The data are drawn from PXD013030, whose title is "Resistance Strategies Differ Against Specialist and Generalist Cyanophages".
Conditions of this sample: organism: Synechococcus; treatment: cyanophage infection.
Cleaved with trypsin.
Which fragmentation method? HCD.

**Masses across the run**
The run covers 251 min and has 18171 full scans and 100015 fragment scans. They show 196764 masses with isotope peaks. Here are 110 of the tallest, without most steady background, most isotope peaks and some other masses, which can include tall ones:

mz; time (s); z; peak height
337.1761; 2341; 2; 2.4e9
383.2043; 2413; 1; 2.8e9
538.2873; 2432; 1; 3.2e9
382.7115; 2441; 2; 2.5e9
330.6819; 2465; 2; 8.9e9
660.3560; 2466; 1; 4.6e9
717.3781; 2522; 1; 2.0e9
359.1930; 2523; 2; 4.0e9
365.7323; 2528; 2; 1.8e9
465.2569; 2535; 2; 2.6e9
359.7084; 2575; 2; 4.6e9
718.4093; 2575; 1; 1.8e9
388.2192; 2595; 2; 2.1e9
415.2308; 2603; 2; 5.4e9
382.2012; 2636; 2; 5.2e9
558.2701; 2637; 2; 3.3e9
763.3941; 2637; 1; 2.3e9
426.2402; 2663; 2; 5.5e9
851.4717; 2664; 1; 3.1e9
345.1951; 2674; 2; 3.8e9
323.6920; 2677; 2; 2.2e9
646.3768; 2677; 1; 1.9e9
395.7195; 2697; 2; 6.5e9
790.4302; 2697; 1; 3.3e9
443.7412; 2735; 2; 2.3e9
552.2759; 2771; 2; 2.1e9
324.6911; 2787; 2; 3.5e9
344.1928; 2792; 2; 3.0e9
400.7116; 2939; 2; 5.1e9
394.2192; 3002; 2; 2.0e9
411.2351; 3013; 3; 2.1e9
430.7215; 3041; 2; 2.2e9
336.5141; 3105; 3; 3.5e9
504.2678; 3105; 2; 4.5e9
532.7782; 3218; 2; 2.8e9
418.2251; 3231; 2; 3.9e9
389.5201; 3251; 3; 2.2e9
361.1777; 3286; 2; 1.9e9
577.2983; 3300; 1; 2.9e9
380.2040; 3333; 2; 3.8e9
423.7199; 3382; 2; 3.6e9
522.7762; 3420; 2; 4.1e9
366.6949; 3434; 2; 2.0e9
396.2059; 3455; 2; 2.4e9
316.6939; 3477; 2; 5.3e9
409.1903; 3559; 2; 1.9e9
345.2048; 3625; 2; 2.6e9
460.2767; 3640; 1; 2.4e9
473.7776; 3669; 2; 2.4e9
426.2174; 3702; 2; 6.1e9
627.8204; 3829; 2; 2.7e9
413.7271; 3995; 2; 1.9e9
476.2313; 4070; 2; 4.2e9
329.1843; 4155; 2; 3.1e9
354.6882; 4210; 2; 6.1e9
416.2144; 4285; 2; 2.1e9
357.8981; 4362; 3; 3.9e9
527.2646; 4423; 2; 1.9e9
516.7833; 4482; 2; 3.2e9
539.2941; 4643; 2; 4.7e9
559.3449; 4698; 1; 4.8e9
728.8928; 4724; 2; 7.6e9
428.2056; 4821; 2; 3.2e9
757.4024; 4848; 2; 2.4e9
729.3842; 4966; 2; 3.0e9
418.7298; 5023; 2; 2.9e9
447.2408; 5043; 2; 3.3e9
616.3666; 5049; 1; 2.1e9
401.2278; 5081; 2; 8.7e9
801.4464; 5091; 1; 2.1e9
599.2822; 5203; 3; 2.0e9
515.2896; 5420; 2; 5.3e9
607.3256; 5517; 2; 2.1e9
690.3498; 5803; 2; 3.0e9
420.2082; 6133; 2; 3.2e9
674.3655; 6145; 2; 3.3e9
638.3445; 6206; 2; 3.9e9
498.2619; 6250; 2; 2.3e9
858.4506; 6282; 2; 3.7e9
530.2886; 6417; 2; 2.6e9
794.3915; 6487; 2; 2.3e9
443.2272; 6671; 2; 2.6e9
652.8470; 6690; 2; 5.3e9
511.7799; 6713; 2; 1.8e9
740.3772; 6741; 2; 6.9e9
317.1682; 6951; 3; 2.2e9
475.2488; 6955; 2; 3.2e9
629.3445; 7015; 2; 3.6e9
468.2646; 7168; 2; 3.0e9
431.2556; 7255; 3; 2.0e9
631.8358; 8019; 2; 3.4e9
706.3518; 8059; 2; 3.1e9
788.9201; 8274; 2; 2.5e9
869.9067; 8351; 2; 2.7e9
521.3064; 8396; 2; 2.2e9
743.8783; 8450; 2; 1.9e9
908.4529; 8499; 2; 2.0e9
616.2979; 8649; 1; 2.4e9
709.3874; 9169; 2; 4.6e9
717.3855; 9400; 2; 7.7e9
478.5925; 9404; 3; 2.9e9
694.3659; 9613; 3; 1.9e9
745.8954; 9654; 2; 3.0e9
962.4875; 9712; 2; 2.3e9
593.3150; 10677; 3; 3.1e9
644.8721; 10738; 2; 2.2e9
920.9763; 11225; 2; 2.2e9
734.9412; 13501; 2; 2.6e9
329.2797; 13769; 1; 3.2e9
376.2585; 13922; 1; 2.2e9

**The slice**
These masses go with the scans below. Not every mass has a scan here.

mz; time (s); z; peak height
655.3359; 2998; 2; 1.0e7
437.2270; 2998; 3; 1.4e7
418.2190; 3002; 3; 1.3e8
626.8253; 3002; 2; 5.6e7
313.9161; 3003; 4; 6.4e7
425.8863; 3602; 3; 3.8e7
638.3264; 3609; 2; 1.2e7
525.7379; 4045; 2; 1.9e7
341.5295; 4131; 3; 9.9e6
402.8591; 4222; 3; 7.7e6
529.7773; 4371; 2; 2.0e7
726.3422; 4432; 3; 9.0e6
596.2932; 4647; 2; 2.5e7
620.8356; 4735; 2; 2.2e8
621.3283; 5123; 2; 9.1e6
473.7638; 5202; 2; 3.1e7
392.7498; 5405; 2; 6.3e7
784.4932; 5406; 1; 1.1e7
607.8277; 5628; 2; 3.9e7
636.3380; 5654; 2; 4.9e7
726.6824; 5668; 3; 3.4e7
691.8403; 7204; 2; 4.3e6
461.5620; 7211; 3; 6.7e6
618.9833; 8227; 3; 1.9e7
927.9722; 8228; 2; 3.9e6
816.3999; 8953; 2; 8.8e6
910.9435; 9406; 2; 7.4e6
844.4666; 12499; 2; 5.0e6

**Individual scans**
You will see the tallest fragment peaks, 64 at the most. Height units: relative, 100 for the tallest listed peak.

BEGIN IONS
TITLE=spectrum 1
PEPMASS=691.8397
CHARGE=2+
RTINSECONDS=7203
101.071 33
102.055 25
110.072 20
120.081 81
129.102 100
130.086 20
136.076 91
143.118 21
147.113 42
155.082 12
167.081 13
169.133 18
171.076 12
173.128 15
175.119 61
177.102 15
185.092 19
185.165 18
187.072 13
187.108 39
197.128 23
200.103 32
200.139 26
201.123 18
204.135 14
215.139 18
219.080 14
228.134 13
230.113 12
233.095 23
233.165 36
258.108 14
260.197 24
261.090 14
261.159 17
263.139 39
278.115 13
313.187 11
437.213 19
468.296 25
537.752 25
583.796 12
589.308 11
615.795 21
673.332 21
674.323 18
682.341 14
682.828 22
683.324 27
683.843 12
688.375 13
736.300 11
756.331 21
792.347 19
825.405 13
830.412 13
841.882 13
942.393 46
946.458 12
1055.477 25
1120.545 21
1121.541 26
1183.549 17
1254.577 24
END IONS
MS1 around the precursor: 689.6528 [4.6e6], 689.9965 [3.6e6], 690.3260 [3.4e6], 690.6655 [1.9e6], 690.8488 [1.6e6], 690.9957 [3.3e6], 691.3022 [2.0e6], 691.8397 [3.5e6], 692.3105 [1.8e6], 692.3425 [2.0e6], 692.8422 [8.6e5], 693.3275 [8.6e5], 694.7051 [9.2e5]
Annotated peaks: Q immonium (101.07) | E immonium (102.06) | F immonium (120.08) | y1 (175.12) | b2 (200.14) | internal AQL (313.19) | y3 (437.21) | precursor-18^2 (682.83) | precursor-17^2 (683.32) | y6 (756.33) | y8 (942.39) | b9 (946.46) | y9 (1055.48) | y10 (1183.55) | y11 (1254.58)
Ranked matches: {"KAQLGEGFDFDR": "firm, 99%"}

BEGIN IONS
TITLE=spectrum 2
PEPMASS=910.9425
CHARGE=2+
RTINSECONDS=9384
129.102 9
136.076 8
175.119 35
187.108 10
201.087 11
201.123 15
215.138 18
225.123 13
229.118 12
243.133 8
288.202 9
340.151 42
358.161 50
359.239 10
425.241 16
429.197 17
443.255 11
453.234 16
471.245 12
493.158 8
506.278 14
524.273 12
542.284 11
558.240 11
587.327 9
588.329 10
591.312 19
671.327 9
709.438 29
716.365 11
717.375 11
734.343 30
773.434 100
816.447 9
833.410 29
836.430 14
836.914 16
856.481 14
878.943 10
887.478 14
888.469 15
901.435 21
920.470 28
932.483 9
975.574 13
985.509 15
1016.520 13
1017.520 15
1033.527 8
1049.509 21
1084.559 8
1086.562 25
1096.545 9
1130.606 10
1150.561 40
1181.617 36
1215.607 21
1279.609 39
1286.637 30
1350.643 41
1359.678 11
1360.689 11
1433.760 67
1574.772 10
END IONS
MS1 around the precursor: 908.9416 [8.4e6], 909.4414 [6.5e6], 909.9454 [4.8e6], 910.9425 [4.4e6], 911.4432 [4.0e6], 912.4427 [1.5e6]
Annotated peaks: y1 (175.12) | internal AE (201.09) | internal LD-28 (201.12) | a2 (215.14) | b2-18 (225.12) | internal LD (229.12) | b2 (243.13) | y2 (288.20) | b3-18 (340.15) | b3 (358.16) | y3 (359.24) | internal DIAE (429.20) | b4-18 (453.23) | b4 (471.25) | y4 (506.28) | b5-18 (524.27) | b5 (542.28) | b6 (671.33) | y7-64 (709.44) | y7 (773.43) | precursor-64^2 (878.94) | y8 (920.47) | y9-64 (985.51) | y9 (1049.51) | y10-64 (1086.56) | y10 (1150.56) | y11-64 (1215.61) | y11 (1279.61) | y12-64 (1286.64) | y12 (1350.64)
Ranked matches: {"ELDIAETEM[Oxidation]PGLM[Oxidation]ALR": "firm, 99%"}

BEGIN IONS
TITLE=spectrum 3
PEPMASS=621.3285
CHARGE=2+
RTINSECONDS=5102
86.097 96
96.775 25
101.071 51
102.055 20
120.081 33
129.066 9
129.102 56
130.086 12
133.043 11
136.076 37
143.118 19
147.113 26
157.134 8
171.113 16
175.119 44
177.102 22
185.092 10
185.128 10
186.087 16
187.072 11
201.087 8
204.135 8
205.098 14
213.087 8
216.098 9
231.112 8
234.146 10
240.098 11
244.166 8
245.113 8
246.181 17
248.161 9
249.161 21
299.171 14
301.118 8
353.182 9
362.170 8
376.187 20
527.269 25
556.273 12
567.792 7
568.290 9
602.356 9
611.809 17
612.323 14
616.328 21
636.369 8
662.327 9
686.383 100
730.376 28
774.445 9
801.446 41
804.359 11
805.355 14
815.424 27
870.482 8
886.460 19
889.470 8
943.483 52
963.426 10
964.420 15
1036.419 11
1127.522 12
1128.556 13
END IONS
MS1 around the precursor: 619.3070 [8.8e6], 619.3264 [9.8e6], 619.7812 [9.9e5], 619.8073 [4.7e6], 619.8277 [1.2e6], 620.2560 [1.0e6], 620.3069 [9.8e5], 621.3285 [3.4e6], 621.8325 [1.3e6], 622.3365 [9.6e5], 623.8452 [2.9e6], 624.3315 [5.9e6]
Annotated peaks: L/I immonium (86.10) | Q immonium (101.07) | a2 (143.12) | b2 (171.11) | y1 (175.12) | b3 (299.17) | y10-18^2 (527.27) | b6 (556.27) | precursor-18^2 (612.32) | y6 (686.38) | y7 (815.42) | y8 (886.46) | y9 (943.48) | y11 (1128.56)
Ranked matches: {"LGQGAQ[Deamidated]PTDVVR": "firm, 99%"}

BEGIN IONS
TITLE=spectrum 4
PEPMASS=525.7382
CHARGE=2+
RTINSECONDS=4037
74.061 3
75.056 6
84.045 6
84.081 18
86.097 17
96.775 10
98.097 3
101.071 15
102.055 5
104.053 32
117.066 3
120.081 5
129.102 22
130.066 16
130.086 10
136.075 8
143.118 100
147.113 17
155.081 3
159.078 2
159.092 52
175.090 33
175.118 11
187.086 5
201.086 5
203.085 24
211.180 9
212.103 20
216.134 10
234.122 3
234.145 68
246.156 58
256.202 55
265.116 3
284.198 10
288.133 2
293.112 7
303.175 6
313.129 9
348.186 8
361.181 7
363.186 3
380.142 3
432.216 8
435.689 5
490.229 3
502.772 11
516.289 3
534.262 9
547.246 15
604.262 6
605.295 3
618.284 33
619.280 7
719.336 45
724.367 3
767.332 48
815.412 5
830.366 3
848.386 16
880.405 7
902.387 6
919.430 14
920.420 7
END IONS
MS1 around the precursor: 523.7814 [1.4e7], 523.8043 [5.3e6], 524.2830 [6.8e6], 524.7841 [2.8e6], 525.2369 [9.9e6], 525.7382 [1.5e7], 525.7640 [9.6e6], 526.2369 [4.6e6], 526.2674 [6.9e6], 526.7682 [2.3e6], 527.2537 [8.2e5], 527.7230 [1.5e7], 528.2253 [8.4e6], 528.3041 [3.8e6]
Annotated peaks: E-18 immonium (84.05) | K-17 immonium (84.08) | E immonium (102.06) | M immonium (104.05) | y1-18 (129.10) | y1-17 (130.09) | y1 (147.11) | W immonium (159.09) | a2 (175.09) | b2 (203.09) | y2-18 (216.13) | y2 (234.15) | y3 (348.19) | y4 (534.26) | y5 (605.30) | y6 (719.34) | y7-18 (830.37) | y7 (848.39) | y8-17 (902.39) | y8 (919.43)
Ranked matches: {"MAENAWNSK": "firm, 99%"}
Apparently also in the isolation window: GSWTADEAGR, 2+, precursor 525.24. Ions: y1 (175.12) | y3 (303.18) | y4 (432.22) | y5 (547.25) | y6 (618.28)

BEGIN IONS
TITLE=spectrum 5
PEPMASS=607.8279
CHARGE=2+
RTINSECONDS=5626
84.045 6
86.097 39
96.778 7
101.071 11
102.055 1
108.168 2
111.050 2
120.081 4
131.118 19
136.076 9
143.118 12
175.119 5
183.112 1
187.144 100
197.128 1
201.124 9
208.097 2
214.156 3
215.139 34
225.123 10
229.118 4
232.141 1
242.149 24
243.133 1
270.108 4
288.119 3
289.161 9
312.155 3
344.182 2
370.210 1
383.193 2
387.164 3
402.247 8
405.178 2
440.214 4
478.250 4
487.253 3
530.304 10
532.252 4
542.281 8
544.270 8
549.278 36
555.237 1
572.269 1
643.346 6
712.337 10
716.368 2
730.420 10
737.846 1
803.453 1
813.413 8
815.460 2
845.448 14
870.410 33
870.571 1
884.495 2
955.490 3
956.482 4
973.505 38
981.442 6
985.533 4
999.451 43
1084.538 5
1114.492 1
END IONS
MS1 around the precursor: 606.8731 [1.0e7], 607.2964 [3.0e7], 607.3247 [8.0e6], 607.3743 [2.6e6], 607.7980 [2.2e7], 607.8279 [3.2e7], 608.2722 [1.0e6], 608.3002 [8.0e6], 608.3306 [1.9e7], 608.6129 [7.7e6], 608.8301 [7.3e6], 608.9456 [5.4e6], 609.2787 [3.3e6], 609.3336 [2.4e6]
Annotated peaks: Q-17 immonium (84.05) | L/I immonium (86.10) | Q immonium (101.07) | y1 (175.12) | a2 (214.16) | b2-17 (225.12) | y2 (232.14) | b2 (242.15) | y3 (289.16) | b3 (370.21) | y4 (402.25) | y9-18^2 (478.25) | y9^2 (487.25) | y5 (530.30) | y10-18^2 (542.28) | a5 (544.27) | b5-17 (555.24) | b5 (572.27) | y7 (730.42) | b7 (813.41) | y8 (845.45) | y9-18 (955.49) | y9-17 (956.48) | y9 (973.51) | y10-17 (1084.54)
Ranked matches: {"LQQDSIQLGGR": "firm, 99%"}

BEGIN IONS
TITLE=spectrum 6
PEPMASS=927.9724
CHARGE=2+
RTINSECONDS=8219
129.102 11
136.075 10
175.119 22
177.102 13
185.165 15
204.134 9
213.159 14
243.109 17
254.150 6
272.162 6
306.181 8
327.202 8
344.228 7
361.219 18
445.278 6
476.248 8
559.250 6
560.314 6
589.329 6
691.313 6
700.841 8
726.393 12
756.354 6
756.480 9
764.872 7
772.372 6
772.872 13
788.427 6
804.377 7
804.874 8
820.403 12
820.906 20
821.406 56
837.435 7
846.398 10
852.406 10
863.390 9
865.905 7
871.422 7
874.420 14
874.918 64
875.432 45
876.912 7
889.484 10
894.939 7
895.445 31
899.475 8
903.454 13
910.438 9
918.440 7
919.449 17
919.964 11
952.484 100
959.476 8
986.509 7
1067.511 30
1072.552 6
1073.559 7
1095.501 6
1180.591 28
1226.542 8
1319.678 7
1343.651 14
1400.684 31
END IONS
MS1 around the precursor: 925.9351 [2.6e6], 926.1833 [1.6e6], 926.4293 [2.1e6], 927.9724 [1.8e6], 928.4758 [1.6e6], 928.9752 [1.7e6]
Annotated peaks: Y immonium (136.08) | y1 (175.12) | a2 (185.17) | b2 (213.16) | internal NQ (243.11) | b3 (327.20) | y3 (361.22) | y4 (476.25) | y5 (589.33) | y12^2 (700.84) | y6 (726.39) | y13-17^2 (756.35) | y13^2 (764.87) | b7 (788.43) | y15^2 (871.42) | b8 (903.45) | precursor-17^2 (919.45) | y8 (952.48) | y9 (1067.51) | y10 (1180.59) | y11 (1343.65) | y12 (1400.68)
Ranked matches: {"LVNQGYLDPEHLDSVR": "firm, 99%"}

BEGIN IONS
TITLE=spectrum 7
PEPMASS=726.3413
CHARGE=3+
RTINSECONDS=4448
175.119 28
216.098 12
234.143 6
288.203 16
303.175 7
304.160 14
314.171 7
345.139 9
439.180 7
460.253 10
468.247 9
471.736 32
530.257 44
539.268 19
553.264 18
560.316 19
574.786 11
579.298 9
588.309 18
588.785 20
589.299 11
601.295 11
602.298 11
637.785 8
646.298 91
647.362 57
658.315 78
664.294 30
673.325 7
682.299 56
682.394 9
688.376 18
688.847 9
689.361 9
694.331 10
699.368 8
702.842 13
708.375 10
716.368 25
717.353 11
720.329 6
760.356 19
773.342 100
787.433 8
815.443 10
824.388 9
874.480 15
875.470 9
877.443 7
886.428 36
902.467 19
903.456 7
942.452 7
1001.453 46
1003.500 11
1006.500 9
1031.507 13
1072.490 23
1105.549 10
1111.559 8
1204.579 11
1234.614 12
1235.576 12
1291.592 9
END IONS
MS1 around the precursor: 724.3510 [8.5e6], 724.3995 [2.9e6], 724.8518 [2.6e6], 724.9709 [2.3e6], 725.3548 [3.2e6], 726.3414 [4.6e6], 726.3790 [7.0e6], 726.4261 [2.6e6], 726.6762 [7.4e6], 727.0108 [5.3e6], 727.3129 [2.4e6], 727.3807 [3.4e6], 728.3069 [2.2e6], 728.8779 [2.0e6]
Annotated peaks: y1 (175.12) | y2 (304.16) | b8^2 (471.74) | y4 (530.26) | b9^2 (553.26) | b10^2 (588.79) | y5 (601.30) | b11-17^2 (637.79) | b11^2 (646.30) | y6 (658.32) | b12-17^2 (694.33) | b12^2 (702.84) | b13^2 (760.36) | y7 (773.34) | b15^2 (824.39) | y8 (886.43) | y9 (1001.45) | y10 (1072.49) | b11 (1291.59)
Ranked matches: {"[Carbamidomethyl]-KGQAEKQDYADIDGAPEER": "tentative, 50%", "K[Carbamidomethyl]GQAEKQDYADIDGAPEER": "speculative, 10%", "KGQAEK[Carbamidomethyl]QDYADIDGAPEER": "speculative, 5%"}
The fragments leave the site open.

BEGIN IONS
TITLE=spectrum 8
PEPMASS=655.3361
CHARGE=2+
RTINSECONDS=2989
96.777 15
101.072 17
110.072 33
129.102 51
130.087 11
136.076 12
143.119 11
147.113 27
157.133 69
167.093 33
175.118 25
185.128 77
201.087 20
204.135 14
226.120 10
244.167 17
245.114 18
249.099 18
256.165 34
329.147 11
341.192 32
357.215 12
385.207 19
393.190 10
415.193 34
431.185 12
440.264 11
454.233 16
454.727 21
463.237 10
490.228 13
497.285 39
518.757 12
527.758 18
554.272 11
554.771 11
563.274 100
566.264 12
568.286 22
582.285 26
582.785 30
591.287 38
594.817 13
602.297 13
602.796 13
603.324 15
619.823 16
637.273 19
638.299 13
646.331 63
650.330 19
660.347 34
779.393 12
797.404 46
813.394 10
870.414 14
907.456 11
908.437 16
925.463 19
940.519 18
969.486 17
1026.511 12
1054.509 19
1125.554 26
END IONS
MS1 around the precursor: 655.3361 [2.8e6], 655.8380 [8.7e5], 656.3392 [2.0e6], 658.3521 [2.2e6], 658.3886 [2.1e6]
Annotated peaks: Q immonium (101.07) | H immonium (110.07) | y1-18 (129.10) | y1-17 (130.09) | Y immonium (136.08) | y1 (147.11) | a2 (157.13) | b2 (185.13) | internal AE (201.09) | b3 (256.17) | internal AEQ (329.15) | y2 (341.19) | a4 (357.22) | b4 (385.21) | y3 (440.26) | y7-17^2 (454.73) | y7^2 (463.24) | y4 (497.29) | y8-18^2 (518.76) | y8^2 (527.76) | y9-18^2 (554.27) | y9-17^2 (554.77) | y9^2 (563.27) | b10^2 (582.29) | b10^2 isotope (582.79) | y10^2 (619.82) | precursor-18^2 (646.33) | b6 (650.33) | y5 (660.35) | y6 (797.40) | b7 (813.39) | b8 (870.41) | y7-17 (908.44) | y7 (925.46) | b9 (969.49) | y8 (1054.51) | y9 (1125.55)
Ranked matches: {"ALAEQHYGVH[Carbamidomethyl]K": "good, 90%"}

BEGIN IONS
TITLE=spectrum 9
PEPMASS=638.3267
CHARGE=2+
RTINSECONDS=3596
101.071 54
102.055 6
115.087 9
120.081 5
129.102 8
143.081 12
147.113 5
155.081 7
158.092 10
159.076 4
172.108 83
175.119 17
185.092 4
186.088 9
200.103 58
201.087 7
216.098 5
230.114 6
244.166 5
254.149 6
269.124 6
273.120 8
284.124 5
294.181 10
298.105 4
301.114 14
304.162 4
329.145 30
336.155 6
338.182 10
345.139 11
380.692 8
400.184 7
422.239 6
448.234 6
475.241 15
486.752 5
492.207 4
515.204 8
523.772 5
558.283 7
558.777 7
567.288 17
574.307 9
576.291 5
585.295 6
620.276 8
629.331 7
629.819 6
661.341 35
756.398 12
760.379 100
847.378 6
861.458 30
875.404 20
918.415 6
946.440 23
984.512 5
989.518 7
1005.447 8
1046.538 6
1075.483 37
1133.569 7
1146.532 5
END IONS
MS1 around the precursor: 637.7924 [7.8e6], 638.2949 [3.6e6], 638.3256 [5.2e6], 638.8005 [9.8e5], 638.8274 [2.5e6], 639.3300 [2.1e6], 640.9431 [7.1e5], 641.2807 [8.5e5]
Annotated peaks: Q immonium (101.07) | a2 (115.09) | b2 (143.08) | y1-17 (158.09) | y1 (175.12) | internal ASG (216.10) | b3 (230.11) | b4-18 (269.12) | internal SGQ (273.12) | y2 (338.18) | y3 (475.24) | y8-17^2 (486.75) | y9^2 (523.77) | y10-18^2 (558.28) | y10-17^2 (558.78) | y10^2 (567.29) | y4 (574.31) | y5 (661.34) | y7 (861.46) | y8 (989.52) | y9 (1046.54) | y10 (1133.57)
Ranked matches: {"AASGQTVSVHYR": "firm, 99%"}

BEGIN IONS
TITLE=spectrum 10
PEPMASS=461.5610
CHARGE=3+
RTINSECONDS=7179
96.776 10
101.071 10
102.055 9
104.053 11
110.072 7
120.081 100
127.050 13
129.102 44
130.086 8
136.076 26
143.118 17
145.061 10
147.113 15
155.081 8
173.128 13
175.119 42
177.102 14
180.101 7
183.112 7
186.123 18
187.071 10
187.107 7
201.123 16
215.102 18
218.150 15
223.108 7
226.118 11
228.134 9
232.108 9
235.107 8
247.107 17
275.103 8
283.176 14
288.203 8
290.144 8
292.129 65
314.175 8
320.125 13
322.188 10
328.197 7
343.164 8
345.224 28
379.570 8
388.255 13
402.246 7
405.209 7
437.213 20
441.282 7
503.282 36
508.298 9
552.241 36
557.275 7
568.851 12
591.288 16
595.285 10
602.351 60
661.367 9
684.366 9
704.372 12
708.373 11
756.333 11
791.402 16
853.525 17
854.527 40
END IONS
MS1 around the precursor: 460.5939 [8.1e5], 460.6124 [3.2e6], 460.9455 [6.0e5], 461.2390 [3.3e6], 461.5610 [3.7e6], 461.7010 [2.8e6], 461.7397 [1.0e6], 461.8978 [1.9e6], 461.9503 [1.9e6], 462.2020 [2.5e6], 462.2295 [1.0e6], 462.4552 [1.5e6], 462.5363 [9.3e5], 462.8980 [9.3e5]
The same neutral mass as scan 1, at another charge and at about the same time. Shared peaks include that scan's y1, y3 and y6.
Annotated peaks: Q immonium (101.07) | E immonium (102.06) | F immonium (120.08) | y1 (175.12) | b2-17 (183.11) | y2 (290.14) | b6^2 (314.18) | internal GFD (320.13) | b3 (328.20) | y3 (437.21) | b4 (441.28) | y4 (552.24) | b7 (684.37) | y6 (756.33)
Ranked matches: {"KAQLGEGFDFDR": "firm, 99%"}

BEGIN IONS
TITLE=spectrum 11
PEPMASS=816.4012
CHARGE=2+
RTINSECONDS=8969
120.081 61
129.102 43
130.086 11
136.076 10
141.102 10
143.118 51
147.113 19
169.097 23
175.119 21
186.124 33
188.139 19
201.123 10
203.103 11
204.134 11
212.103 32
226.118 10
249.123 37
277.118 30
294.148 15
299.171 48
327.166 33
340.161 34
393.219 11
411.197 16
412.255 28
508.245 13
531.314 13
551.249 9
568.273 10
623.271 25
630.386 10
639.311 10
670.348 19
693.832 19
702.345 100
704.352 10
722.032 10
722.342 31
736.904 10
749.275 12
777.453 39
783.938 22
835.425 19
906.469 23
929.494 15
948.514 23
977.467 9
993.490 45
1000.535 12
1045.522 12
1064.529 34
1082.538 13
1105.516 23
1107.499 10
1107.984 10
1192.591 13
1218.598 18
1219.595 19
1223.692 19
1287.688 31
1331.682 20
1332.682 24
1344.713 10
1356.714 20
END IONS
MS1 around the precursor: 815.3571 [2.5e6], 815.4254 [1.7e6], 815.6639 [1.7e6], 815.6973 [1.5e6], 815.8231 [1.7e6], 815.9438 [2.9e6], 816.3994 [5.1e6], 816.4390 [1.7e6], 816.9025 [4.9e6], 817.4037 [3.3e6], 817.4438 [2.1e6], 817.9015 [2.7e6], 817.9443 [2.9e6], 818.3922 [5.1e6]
Annotated peaks: y1-18 (129.10) | y1-17 (130.09) | y1 (147.11) | a2 (201.12) | y2-17 (277.12) | y2 (294.15) | internal PNQ (340.16) | y3 (393.22) | internal PNQA (411.20) | y4 (508.25) | b5-17 (551.25) | b5 (568.27) | y5 (623.27) | b6 (639.31) | y13-64^2 (670.35) | y13-17^2 (693.83) | y13^2 (702.35) | y6 (722.34) | y7 (835.43) | y8 (906.47) | y9-64 (929.49) | y9 (993.49) | y10-64 (1000.54) | y10 (1064.53) | y11 (1192.59)
Ranked matches: {"LDPNQASALVDDVM[Oxidation]K": "firm, 99%"}

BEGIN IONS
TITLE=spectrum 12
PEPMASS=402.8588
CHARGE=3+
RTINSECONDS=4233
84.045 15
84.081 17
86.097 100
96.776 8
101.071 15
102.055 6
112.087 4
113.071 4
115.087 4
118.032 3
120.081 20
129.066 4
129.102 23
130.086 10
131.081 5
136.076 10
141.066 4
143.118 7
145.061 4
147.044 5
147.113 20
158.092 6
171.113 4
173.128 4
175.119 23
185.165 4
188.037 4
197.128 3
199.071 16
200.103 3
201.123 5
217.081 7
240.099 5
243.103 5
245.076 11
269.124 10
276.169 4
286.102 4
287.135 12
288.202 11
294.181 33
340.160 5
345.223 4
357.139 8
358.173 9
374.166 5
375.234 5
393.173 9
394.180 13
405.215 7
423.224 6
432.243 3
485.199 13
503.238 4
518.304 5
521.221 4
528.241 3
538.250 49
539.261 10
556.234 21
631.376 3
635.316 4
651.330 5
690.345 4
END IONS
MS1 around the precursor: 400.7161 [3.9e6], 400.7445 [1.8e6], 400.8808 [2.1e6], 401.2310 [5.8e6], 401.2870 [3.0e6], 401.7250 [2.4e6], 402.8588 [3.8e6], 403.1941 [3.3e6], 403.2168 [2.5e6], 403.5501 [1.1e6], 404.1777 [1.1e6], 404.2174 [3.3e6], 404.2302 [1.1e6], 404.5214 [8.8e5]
Annotated peaks: nothing assigned
Ranked matches: no peptide assigned

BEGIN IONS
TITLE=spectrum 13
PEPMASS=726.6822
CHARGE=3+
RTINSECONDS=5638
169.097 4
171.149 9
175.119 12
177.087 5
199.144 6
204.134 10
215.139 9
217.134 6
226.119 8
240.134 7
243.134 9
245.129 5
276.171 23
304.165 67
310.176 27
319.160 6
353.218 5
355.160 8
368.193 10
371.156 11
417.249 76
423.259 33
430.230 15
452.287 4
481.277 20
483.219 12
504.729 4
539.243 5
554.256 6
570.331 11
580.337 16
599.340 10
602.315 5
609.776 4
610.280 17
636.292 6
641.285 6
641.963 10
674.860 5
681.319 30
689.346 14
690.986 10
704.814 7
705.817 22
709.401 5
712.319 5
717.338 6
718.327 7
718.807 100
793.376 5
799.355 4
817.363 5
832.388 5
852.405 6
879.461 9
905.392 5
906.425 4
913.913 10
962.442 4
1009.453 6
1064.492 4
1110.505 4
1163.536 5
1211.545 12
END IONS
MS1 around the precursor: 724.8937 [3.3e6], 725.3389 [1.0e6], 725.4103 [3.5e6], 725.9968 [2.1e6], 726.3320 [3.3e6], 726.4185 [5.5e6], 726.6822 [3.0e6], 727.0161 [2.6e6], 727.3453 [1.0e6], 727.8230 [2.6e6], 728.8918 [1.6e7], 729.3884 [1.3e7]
Annotated peaks: nothing assigned
Ranked matches: unknown

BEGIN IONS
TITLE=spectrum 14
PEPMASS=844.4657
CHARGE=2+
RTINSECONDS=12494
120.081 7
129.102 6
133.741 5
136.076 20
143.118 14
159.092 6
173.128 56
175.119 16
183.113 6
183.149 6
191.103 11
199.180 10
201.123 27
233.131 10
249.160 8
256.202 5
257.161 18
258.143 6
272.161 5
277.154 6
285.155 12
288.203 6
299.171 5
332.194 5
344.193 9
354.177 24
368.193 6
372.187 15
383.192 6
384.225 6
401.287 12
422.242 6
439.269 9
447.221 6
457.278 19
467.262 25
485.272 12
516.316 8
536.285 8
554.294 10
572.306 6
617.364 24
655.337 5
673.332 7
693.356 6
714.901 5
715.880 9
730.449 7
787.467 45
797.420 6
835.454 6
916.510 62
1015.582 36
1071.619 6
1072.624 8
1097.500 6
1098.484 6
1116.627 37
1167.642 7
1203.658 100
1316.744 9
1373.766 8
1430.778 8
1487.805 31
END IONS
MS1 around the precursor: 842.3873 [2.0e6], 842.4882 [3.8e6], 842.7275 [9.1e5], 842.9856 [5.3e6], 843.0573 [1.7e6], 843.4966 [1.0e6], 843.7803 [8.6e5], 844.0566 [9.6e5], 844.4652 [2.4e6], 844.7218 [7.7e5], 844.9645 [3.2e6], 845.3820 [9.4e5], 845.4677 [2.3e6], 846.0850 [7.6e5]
Annotated peaks: a2 (173.13) | y1 (175.12) | b2-18 (183.11) | b2 (201.12) | b3 (258.14) | internal GIT (272.16) | internal GGGI (285.16) | y2 (288.20) | a5 (344.19) | b5-18 (354.18) | b5 (372.19) | y3 (401.29) | a6 (457.28) | b6-18 (467.26) | b6 (485.27) | y4 (516.32) | b7-18 (554.29) | b7 (572.31) | y5 (617.36) | b8-18 (655.34) | y6 (730.45) | y7 (787.47) | precursor-18^2 (835.45) | y8 (916.51) | y9 (1015.58) | y10 (1116.63) | y11 (1203.66) | y12 (1316.74) | y13 (1373.77) | y14 (1430.78) | y15 (1487.81)
Ranked matches: {"TVGGGISTVEGITDLLR": "firm, 99%"}

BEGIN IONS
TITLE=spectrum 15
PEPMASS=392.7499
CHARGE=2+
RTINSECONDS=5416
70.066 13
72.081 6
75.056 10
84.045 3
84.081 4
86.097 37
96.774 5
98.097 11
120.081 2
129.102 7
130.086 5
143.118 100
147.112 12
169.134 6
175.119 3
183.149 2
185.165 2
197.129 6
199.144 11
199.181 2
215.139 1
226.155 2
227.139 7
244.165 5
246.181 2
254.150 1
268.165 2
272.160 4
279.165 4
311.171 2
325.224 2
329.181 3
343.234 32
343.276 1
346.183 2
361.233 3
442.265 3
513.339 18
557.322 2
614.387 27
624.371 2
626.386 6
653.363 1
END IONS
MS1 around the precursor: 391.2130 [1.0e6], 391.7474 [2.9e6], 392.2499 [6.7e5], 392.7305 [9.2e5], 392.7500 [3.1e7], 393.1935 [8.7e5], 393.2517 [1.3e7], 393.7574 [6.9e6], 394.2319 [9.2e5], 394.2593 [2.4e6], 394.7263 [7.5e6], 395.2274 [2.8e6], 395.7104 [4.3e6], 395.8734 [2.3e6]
Annotated peaks: P immonium (70.07) | V immonium (72.08) | K-17 immonium (84.08) | L/I immonium (86.10) | y1-18 (129.10) | y1-17 (130.09) | a1 (143.12) | y1 (147.11) | internal PV-28 (169.13) | internal PV (197.13) | a2 (244.17) | y2 (246.18) | b2-18 (254.15) | internal GLP (268.17) | b2 (272.16) | b3-18 (311.17) | y3-18 (325.22) | b3 (329.18) | y3 (343.23) | b4 (442.27) | y5 (513.34) | y6 (614.39)
Ranked matches: {"[Carbamidomethyl]-ITGLPVK": "good, 85%"}

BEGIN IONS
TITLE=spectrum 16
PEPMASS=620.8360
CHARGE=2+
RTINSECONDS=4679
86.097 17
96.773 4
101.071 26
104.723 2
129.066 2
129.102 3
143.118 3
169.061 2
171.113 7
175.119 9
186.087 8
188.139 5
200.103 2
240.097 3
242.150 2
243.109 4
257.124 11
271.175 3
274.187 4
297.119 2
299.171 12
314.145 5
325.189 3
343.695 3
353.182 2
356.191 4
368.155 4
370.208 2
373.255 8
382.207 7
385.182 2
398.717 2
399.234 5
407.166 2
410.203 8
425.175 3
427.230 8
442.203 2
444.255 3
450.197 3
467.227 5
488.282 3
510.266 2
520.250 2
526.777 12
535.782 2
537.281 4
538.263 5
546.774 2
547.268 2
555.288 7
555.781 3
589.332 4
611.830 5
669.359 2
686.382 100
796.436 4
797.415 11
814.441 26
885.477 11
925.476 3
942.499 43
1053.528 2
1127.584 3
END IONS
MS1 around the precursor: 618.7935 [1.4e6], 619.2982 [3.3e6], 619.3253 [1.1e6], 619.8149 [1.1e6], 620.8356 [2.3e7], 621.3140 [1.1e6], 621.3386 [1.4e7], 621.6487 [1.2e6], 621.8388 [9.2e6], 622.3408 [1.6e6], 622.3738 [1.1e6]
Against scan 3, the neutral mass is about 0.98 Da lighter. Recurring here: scan 3's b2, b3, y1 and y6. Moved by the same mass: that scan's b6 to 555.29, y7 to 814.44, y8 to 885.48, y9 to 942.50, y11 to 1127.58.
Annotated peaks: L/I immonium (86.10) | Q immonium (101.07) | internal GA (129.07) | a2 (143.12) | b2 (171.11) | y1 (175.12) | internal GQ (186.09) | internal AQ (200.10) | internal GQG (243.11) | internal QGA (257.12) | a3 (271.18) | y2 (274.19) | b3 (299.17) | internal GQGA (314.15) | y6^2 (343.70) | b4 (356.19) | y3 (373.26) | internal QGAQ (385.18) | y7-18^2 (398.72) | a5 (399.23) | b5-17 (410.20) | b5 (427.23) | y4 (488.28) | y10-18^2 (526.78) | y10^2 (535.78) | b6-18 (537.28) | b6-17 (538.26) | b6 (555.29) | y11-17^2 (555.78) | y5 (589.33) | precursor-18^2 (611.83) | y6-17 (669.36) | y6 (686.38) | y7-18 (796.44) | y7-17 (797.42) | y7 (814.44) | y8 (885.48) | y9-17 (925.48) | y9 (942.50) | y10-17 (1053.53) | y11 (1127.58)
Ranked matches: {"LGQGAQPTDVVR": "firm, 99%"}

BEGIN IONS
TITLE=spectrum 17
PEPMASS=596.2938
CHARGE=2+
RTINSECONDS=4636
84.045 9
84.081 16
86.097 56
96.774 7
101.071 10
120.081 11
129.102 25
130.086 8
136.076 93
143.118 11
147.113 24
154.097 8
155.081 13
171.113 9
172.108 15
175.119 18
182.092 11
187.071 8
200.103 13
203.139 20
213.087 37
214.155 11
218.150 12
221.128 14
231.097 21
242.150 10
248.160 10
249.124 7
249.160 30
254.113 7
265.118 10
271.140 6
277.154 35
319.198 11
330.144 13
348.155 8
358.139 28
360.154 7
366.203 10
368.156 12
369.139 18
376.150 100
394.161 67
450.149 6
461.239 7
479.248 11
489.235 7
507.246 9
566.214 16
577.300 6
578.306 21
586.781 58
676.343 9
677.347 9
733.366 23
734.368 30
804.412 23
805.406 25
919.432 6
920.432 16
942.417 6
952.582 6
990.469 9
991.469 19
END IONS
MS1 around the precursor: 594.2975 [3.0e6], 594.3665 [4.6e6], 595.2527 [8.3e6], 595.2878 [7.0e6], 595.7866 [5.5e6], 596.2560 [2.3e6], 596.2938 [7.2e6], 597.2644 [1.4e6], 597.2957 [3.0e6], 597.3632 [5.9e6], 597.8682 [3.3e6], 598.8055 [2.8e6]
Annotated peaks: E-18 immonium (84.05) | L/I immonium (86.10) | a1 (101.07) | a2 (172.11) | y1 (175.12) | b2-18 (182.09) | b2 (200.10) | b3-17 (254.11) | b3 (271.14) | b4-18 (368.16) | b4-17 (369.14) | y6 (676.34) | y6 isotope (677.35) | y7 (733.37) | y7 isotope (734.37) | y8 (804.41) | y9 (919.43) | y9 isotope (920.43) | y10 (990.47) | y10 isotope (991.47)
Ranked matches: {"QAADAGGAELMR picked at isotope +2": "good, 90%"}

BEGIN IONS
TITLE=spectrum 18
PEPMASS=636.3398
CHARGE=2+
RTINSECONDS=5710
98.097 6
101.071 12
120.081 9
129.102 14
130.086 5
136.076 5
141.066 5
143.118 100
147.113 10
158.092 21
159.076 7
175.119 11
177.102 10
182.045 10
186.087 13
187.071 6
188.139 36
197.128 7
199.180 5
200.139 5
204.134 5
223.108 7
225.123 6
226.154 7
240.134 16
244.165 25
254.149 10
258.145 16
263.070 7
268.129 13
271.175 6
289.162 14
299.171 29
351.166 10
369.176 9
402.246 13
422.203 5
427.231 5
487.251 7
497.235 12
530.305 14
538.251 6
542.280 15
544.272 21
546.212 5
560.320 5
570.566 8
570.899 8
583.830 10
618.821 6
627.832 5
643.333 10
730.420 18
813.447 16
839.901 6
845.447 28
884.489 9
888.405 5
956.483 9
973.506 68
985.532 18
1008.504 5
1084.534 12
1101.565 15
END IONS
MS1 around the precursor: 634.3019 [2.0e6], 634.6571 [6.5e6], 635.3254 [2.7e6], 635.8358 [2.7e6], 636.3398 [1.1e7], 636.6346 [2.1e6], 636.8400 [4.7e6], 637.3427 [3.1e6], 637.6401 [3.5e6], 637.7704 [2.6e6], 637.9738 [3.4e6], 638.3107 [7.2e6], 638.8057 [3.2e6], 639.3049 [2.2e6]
Against scan 5, the neutral mass is about 57.02 Da heavier. Recurring here: scan 5's y1, y3, y4, y5, y7, y8 and y9. Shifted by that mass: scan 5's b2 to 299.17, b3 to 427.23.
Annotated peaks: Q immonium (101.07) | a1 (143.12) | y1-17 (158.09) | y1 (175.12) | a2 (271.18) | y3 (289.16) | b2 (299.17) | y4 (402.25) | b3 (427.23) | y5 (530.31) | y10-18^2 (542.28) | y7 (730.42) | y8 (845.45) | y9-17 (956.48) | y9 (973.51) | y10-17 (1084.53) | y10 (1101.57)
Ranked matches: {"[Carbamidomethyl]-LQQDSIQLGGR": "good, 85%"}

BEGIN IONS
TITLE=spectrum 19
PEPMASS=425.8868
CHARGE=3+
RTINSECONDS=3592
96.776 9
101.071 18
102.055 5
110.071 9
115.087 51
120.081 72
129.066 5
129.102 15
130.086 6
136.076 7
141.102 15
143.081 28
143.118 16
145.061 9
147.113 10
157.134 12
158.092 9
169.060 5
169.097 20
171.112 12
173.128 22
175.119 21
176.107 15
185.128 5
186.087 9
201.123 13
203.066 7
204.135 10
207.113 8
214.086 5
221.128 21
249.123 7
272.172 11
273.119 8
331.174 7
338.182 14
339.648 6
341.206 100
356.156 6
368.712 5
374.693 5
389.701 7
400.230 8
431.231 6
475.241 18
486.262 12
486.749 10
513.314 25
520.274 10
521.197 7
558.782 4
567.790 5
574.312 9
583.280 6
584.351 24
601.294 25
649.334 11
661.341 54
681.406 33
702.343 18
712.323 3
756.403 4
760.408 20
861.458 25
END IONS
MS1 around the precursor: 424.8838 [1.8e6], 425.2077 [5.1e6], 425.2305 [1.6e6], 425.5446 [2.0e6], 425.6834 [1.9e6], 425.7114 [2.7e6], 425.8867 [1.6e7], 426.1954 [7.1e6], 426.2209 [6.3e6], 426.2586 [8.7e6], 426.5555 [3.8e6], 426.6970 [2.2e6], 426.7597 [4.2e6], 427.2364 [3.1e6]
Same neutral mass as scan 9, in a different charge state and at about the same time. Shared peaks include scan 9's b2, y1, y2, y3, y4, y5 and y7.
Annotated peaks: Q immonium (101.07) | H immonium (110.07) | a2 (115.09) | Y immonium (136.08) | b2 (143.08) | y1-17 (158.09) | y1 (175.12) | internal SGQ (273.12) | y5^2 (331.17) | y2 (338.18) | y7^2 (431.23) | y3 (475.24) | y8-17^2 (486.75) | y4 (574.31) | y5 (661.34) | b8 (702.34) | y6 (760.41) | y7 (861.46)
Ranked matches: {"AASGQTVSVHYR": "firm, 99%"}

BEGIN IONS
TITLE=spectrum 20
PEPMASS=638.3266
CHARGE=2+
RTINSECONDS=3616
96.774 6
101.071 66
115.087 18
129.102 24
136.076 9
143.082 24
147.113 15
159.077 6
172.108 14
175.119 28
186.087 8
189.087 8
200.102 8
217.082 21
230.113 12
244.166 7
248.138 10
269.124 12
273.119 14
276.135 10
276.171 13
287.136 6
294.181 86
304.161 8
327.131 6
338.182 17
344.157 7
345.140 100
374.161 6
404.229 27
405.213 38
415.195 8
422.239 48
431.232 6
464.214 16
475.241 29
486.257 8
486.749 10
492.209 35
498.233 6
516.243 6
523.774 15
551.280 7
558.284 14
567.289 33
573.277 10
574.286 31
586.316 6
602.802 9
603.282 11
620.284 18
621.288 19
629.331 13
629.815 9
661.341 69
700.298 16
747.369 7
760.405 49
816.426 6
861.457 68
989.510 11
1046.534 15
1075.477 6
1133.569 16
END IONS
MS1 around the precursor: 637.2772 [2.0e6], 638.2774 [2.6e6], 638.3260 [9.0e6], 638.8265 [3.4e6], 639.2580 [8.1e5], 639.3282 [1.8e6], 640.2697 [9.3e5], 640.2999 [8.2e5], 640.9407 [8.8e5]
Same neutral mass as scan 19, in a different charge state and at about the same time. Recurring here: scan 19's b2, y1, y2, y3, y5, y6, y7 and y7^2.
Annotated peaks: Q immonium (101.07) | a2 (115.09) | Y immonium (136.08) | b2 (143.08) | internal AS (159.08) | y1 (175.12) | internal GQ (186.09) | b3 (230.11) | b4-18 (269.12) | internal SGQ (273.12) | b4 (287.14) | y2 (338.18) | internal ASGQ (344.16) | b5 (415.20) | y7^2 (431.23) | y3 (475.24) | y8-18^2 (486.26) | y8-17^2 (486.75) | b6-18 (498.23) | b6 (516.24) | y9^2 (523.77) | y10-18^2 (558.28) | y10^2 (567.29) | y11^2 (602.80) | precursor-17^2 (629.82) | y5 (661.34) | y6 (760.41) | y7 (861.46) | y8 (989.51) | y9 (1046.53) | y10 (1133.57)
Ranked matches: {"AASGQTVSVHYR": "firm, 99%"}

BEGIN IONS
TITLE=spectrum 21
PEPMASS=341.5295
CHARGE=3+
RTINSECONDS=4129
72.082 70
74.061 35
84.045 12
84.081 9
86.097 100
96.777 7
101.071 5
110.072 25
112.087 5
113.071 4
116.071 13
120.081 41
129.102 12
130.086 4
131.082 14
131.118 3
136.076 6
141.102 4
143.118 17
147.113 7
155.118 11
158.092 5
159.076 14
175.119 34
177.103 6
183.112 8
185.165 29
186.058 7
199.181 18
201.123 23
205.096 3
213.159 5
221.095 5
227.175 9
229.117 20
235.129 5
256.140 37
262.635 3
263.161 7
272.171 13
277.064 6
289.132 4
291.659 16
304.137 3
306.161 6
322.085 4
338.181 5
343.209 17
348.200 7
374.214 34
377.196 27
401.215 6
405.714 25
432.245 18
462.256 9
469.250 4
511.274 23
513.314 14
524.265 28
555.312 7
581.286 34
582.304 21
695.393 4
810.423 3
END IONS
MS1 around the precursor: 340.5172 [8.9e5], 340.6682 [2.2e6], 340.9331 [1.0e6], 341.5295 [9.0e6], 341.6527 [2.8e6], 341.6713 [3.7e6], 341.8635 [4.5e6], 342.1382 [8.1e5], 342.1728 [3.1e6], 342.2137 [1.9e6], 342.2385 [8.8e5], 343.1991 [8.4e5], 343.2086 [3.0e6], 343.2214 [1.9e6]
Annotated peaks: V immonium (72.08) | L/I immonium (86.10) | H immonium (110.07) | R-17 immonium (112.09) | y1-17 (158.09) | y1 (175.12) | a2 (185.17) | internal ID-28 (201.12) | b2 (213.16) | internal ID (229.12) | y5^2 (256.14) | y6^2 (291.66) | y7^2 (348.20) | y4 (374.21) | y8^2 (405.71) | y9^2 (462.26) | y5 (511.27) | y6 (582.30) | y7 (695.39) | y8 (810.42)
Ranked matches: {"VIDLAHGAAR": "firm, 99%"}

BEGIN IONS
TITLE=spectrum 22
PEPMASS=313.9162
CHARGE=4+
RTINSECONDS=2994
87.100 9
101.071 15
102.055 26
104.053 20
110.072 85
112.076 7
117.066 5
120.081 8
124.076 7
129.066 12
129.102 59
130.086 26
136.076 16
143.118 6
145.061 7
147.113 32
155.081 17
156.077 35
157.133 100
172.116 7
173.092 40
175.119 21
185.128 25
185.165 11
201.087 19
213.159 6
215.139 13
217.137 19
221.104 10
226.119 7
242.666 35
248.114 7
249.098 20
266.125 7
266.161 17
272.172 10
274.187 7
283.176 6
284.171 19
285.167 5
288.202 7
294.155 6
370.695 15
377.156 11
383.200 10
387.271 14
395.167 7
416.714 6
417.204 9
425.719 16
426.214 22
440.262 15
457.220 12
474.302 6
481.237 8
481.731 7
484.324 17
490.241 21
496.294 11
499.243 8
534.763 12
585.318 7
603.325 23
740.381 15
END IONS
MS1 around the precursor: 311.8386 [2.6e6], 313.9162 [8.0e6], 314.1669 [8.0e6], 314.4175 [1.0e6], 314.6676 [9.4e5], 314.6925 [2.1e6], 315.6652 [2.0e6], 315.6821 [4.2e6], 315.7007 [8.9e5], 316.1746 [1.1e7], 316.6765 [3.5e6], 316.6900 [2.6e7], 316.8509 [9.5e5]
Compared with scan 8, the neutral mass is about 57.02 Da lighter. The peaks in common include scan 8's b2 and y1. Shifted by that mass, divided by the ion's charge: that scan's y2 to 284.17, y4 to 440.26, y5 to 603.33, y6 to 740.38, y8^2 to 499.24.
Annotated peaks: Q immonium (101.07) | E immonium (102.06) | H immonium (110.07) | y1-18 (129.10) | y1-17 (130.09) | Y immonium (136.08) | y1 (147.11) | a2 (157.13) | b2 (185.13) | y2-18 (266.16) | y2 (284.17) | internal GVH (294.16) | y6^2 (370.70) | internal EQH-18 (377.16) | internal EQH (395.17) | y7-17^2 (426.21) | y4 (440.26) | internal HYGV (457.22) | y8-18^2 (490.24) | y8^2 (499.24) | y9^2 (534.76) | y5 (603.33) | y6 (740.38)
Ranked matches: {"ALAEQHYGVHK": "firm, 99%"}

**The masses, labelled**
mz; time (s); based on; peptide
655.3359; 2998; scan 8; ALAEQHYGVH[Carbamidomethyl]K
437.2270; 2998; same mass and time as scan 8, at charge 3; ALAEQHYGVH[Carbamidomethyl]K
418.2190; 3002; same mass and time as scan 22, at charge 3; ALAEQHYGVHK
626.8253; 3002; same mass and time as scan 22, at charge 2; ALAEQHYGVHK
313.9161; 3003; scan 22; ALAEQHYGVHK
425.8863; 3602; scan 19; AASGQTVSVHYR
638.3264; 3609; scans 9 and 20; AASGQTVSVHYR
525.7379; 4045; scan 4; MAENAWNSK
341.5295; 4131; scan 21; VIDLAHGAAR
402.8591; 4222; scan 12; unlabelled
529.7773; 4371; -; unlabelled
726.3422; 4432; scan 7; [Carbamidomethyl]-KGQAEKQDYADIDGAPEER (uncertain)
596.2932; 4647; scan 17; QAADAGGAELMR picked at isotope +2
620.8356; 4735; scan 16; LGQGAQPTDVVR
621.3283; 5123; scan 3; LGQGAQ[Deamidated]PTDVVR
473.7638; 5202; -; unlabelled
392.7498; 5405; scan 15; [Carbamidomethyl]-ITGLPVK
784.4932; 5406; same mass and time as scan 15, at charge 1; [Carbamidomethyl]-ITGLPVK
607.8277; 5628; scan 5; LQQDSIQLGGR
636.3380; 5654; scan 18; [Carbamidomethyl]-LQQDSIQLGGR
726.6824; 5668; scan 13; unlabelled
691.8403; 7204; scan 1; KAQLGEGFDFDR
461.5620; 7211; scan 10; KAQLGEGFDFDR
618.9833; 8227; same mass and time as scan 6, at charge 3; LVNQGYLDPEHLDSVR
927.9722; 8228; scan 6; LVNQGYLDPEHLDSVR
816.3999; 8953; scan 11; LDPNQASALVDDVM[Oxidation]K
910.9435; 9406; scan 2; ELDIAETEM[Oxidation]PGLM[Oxidation]ALR
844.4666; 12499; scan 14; TVGGGISTVEGITDLLR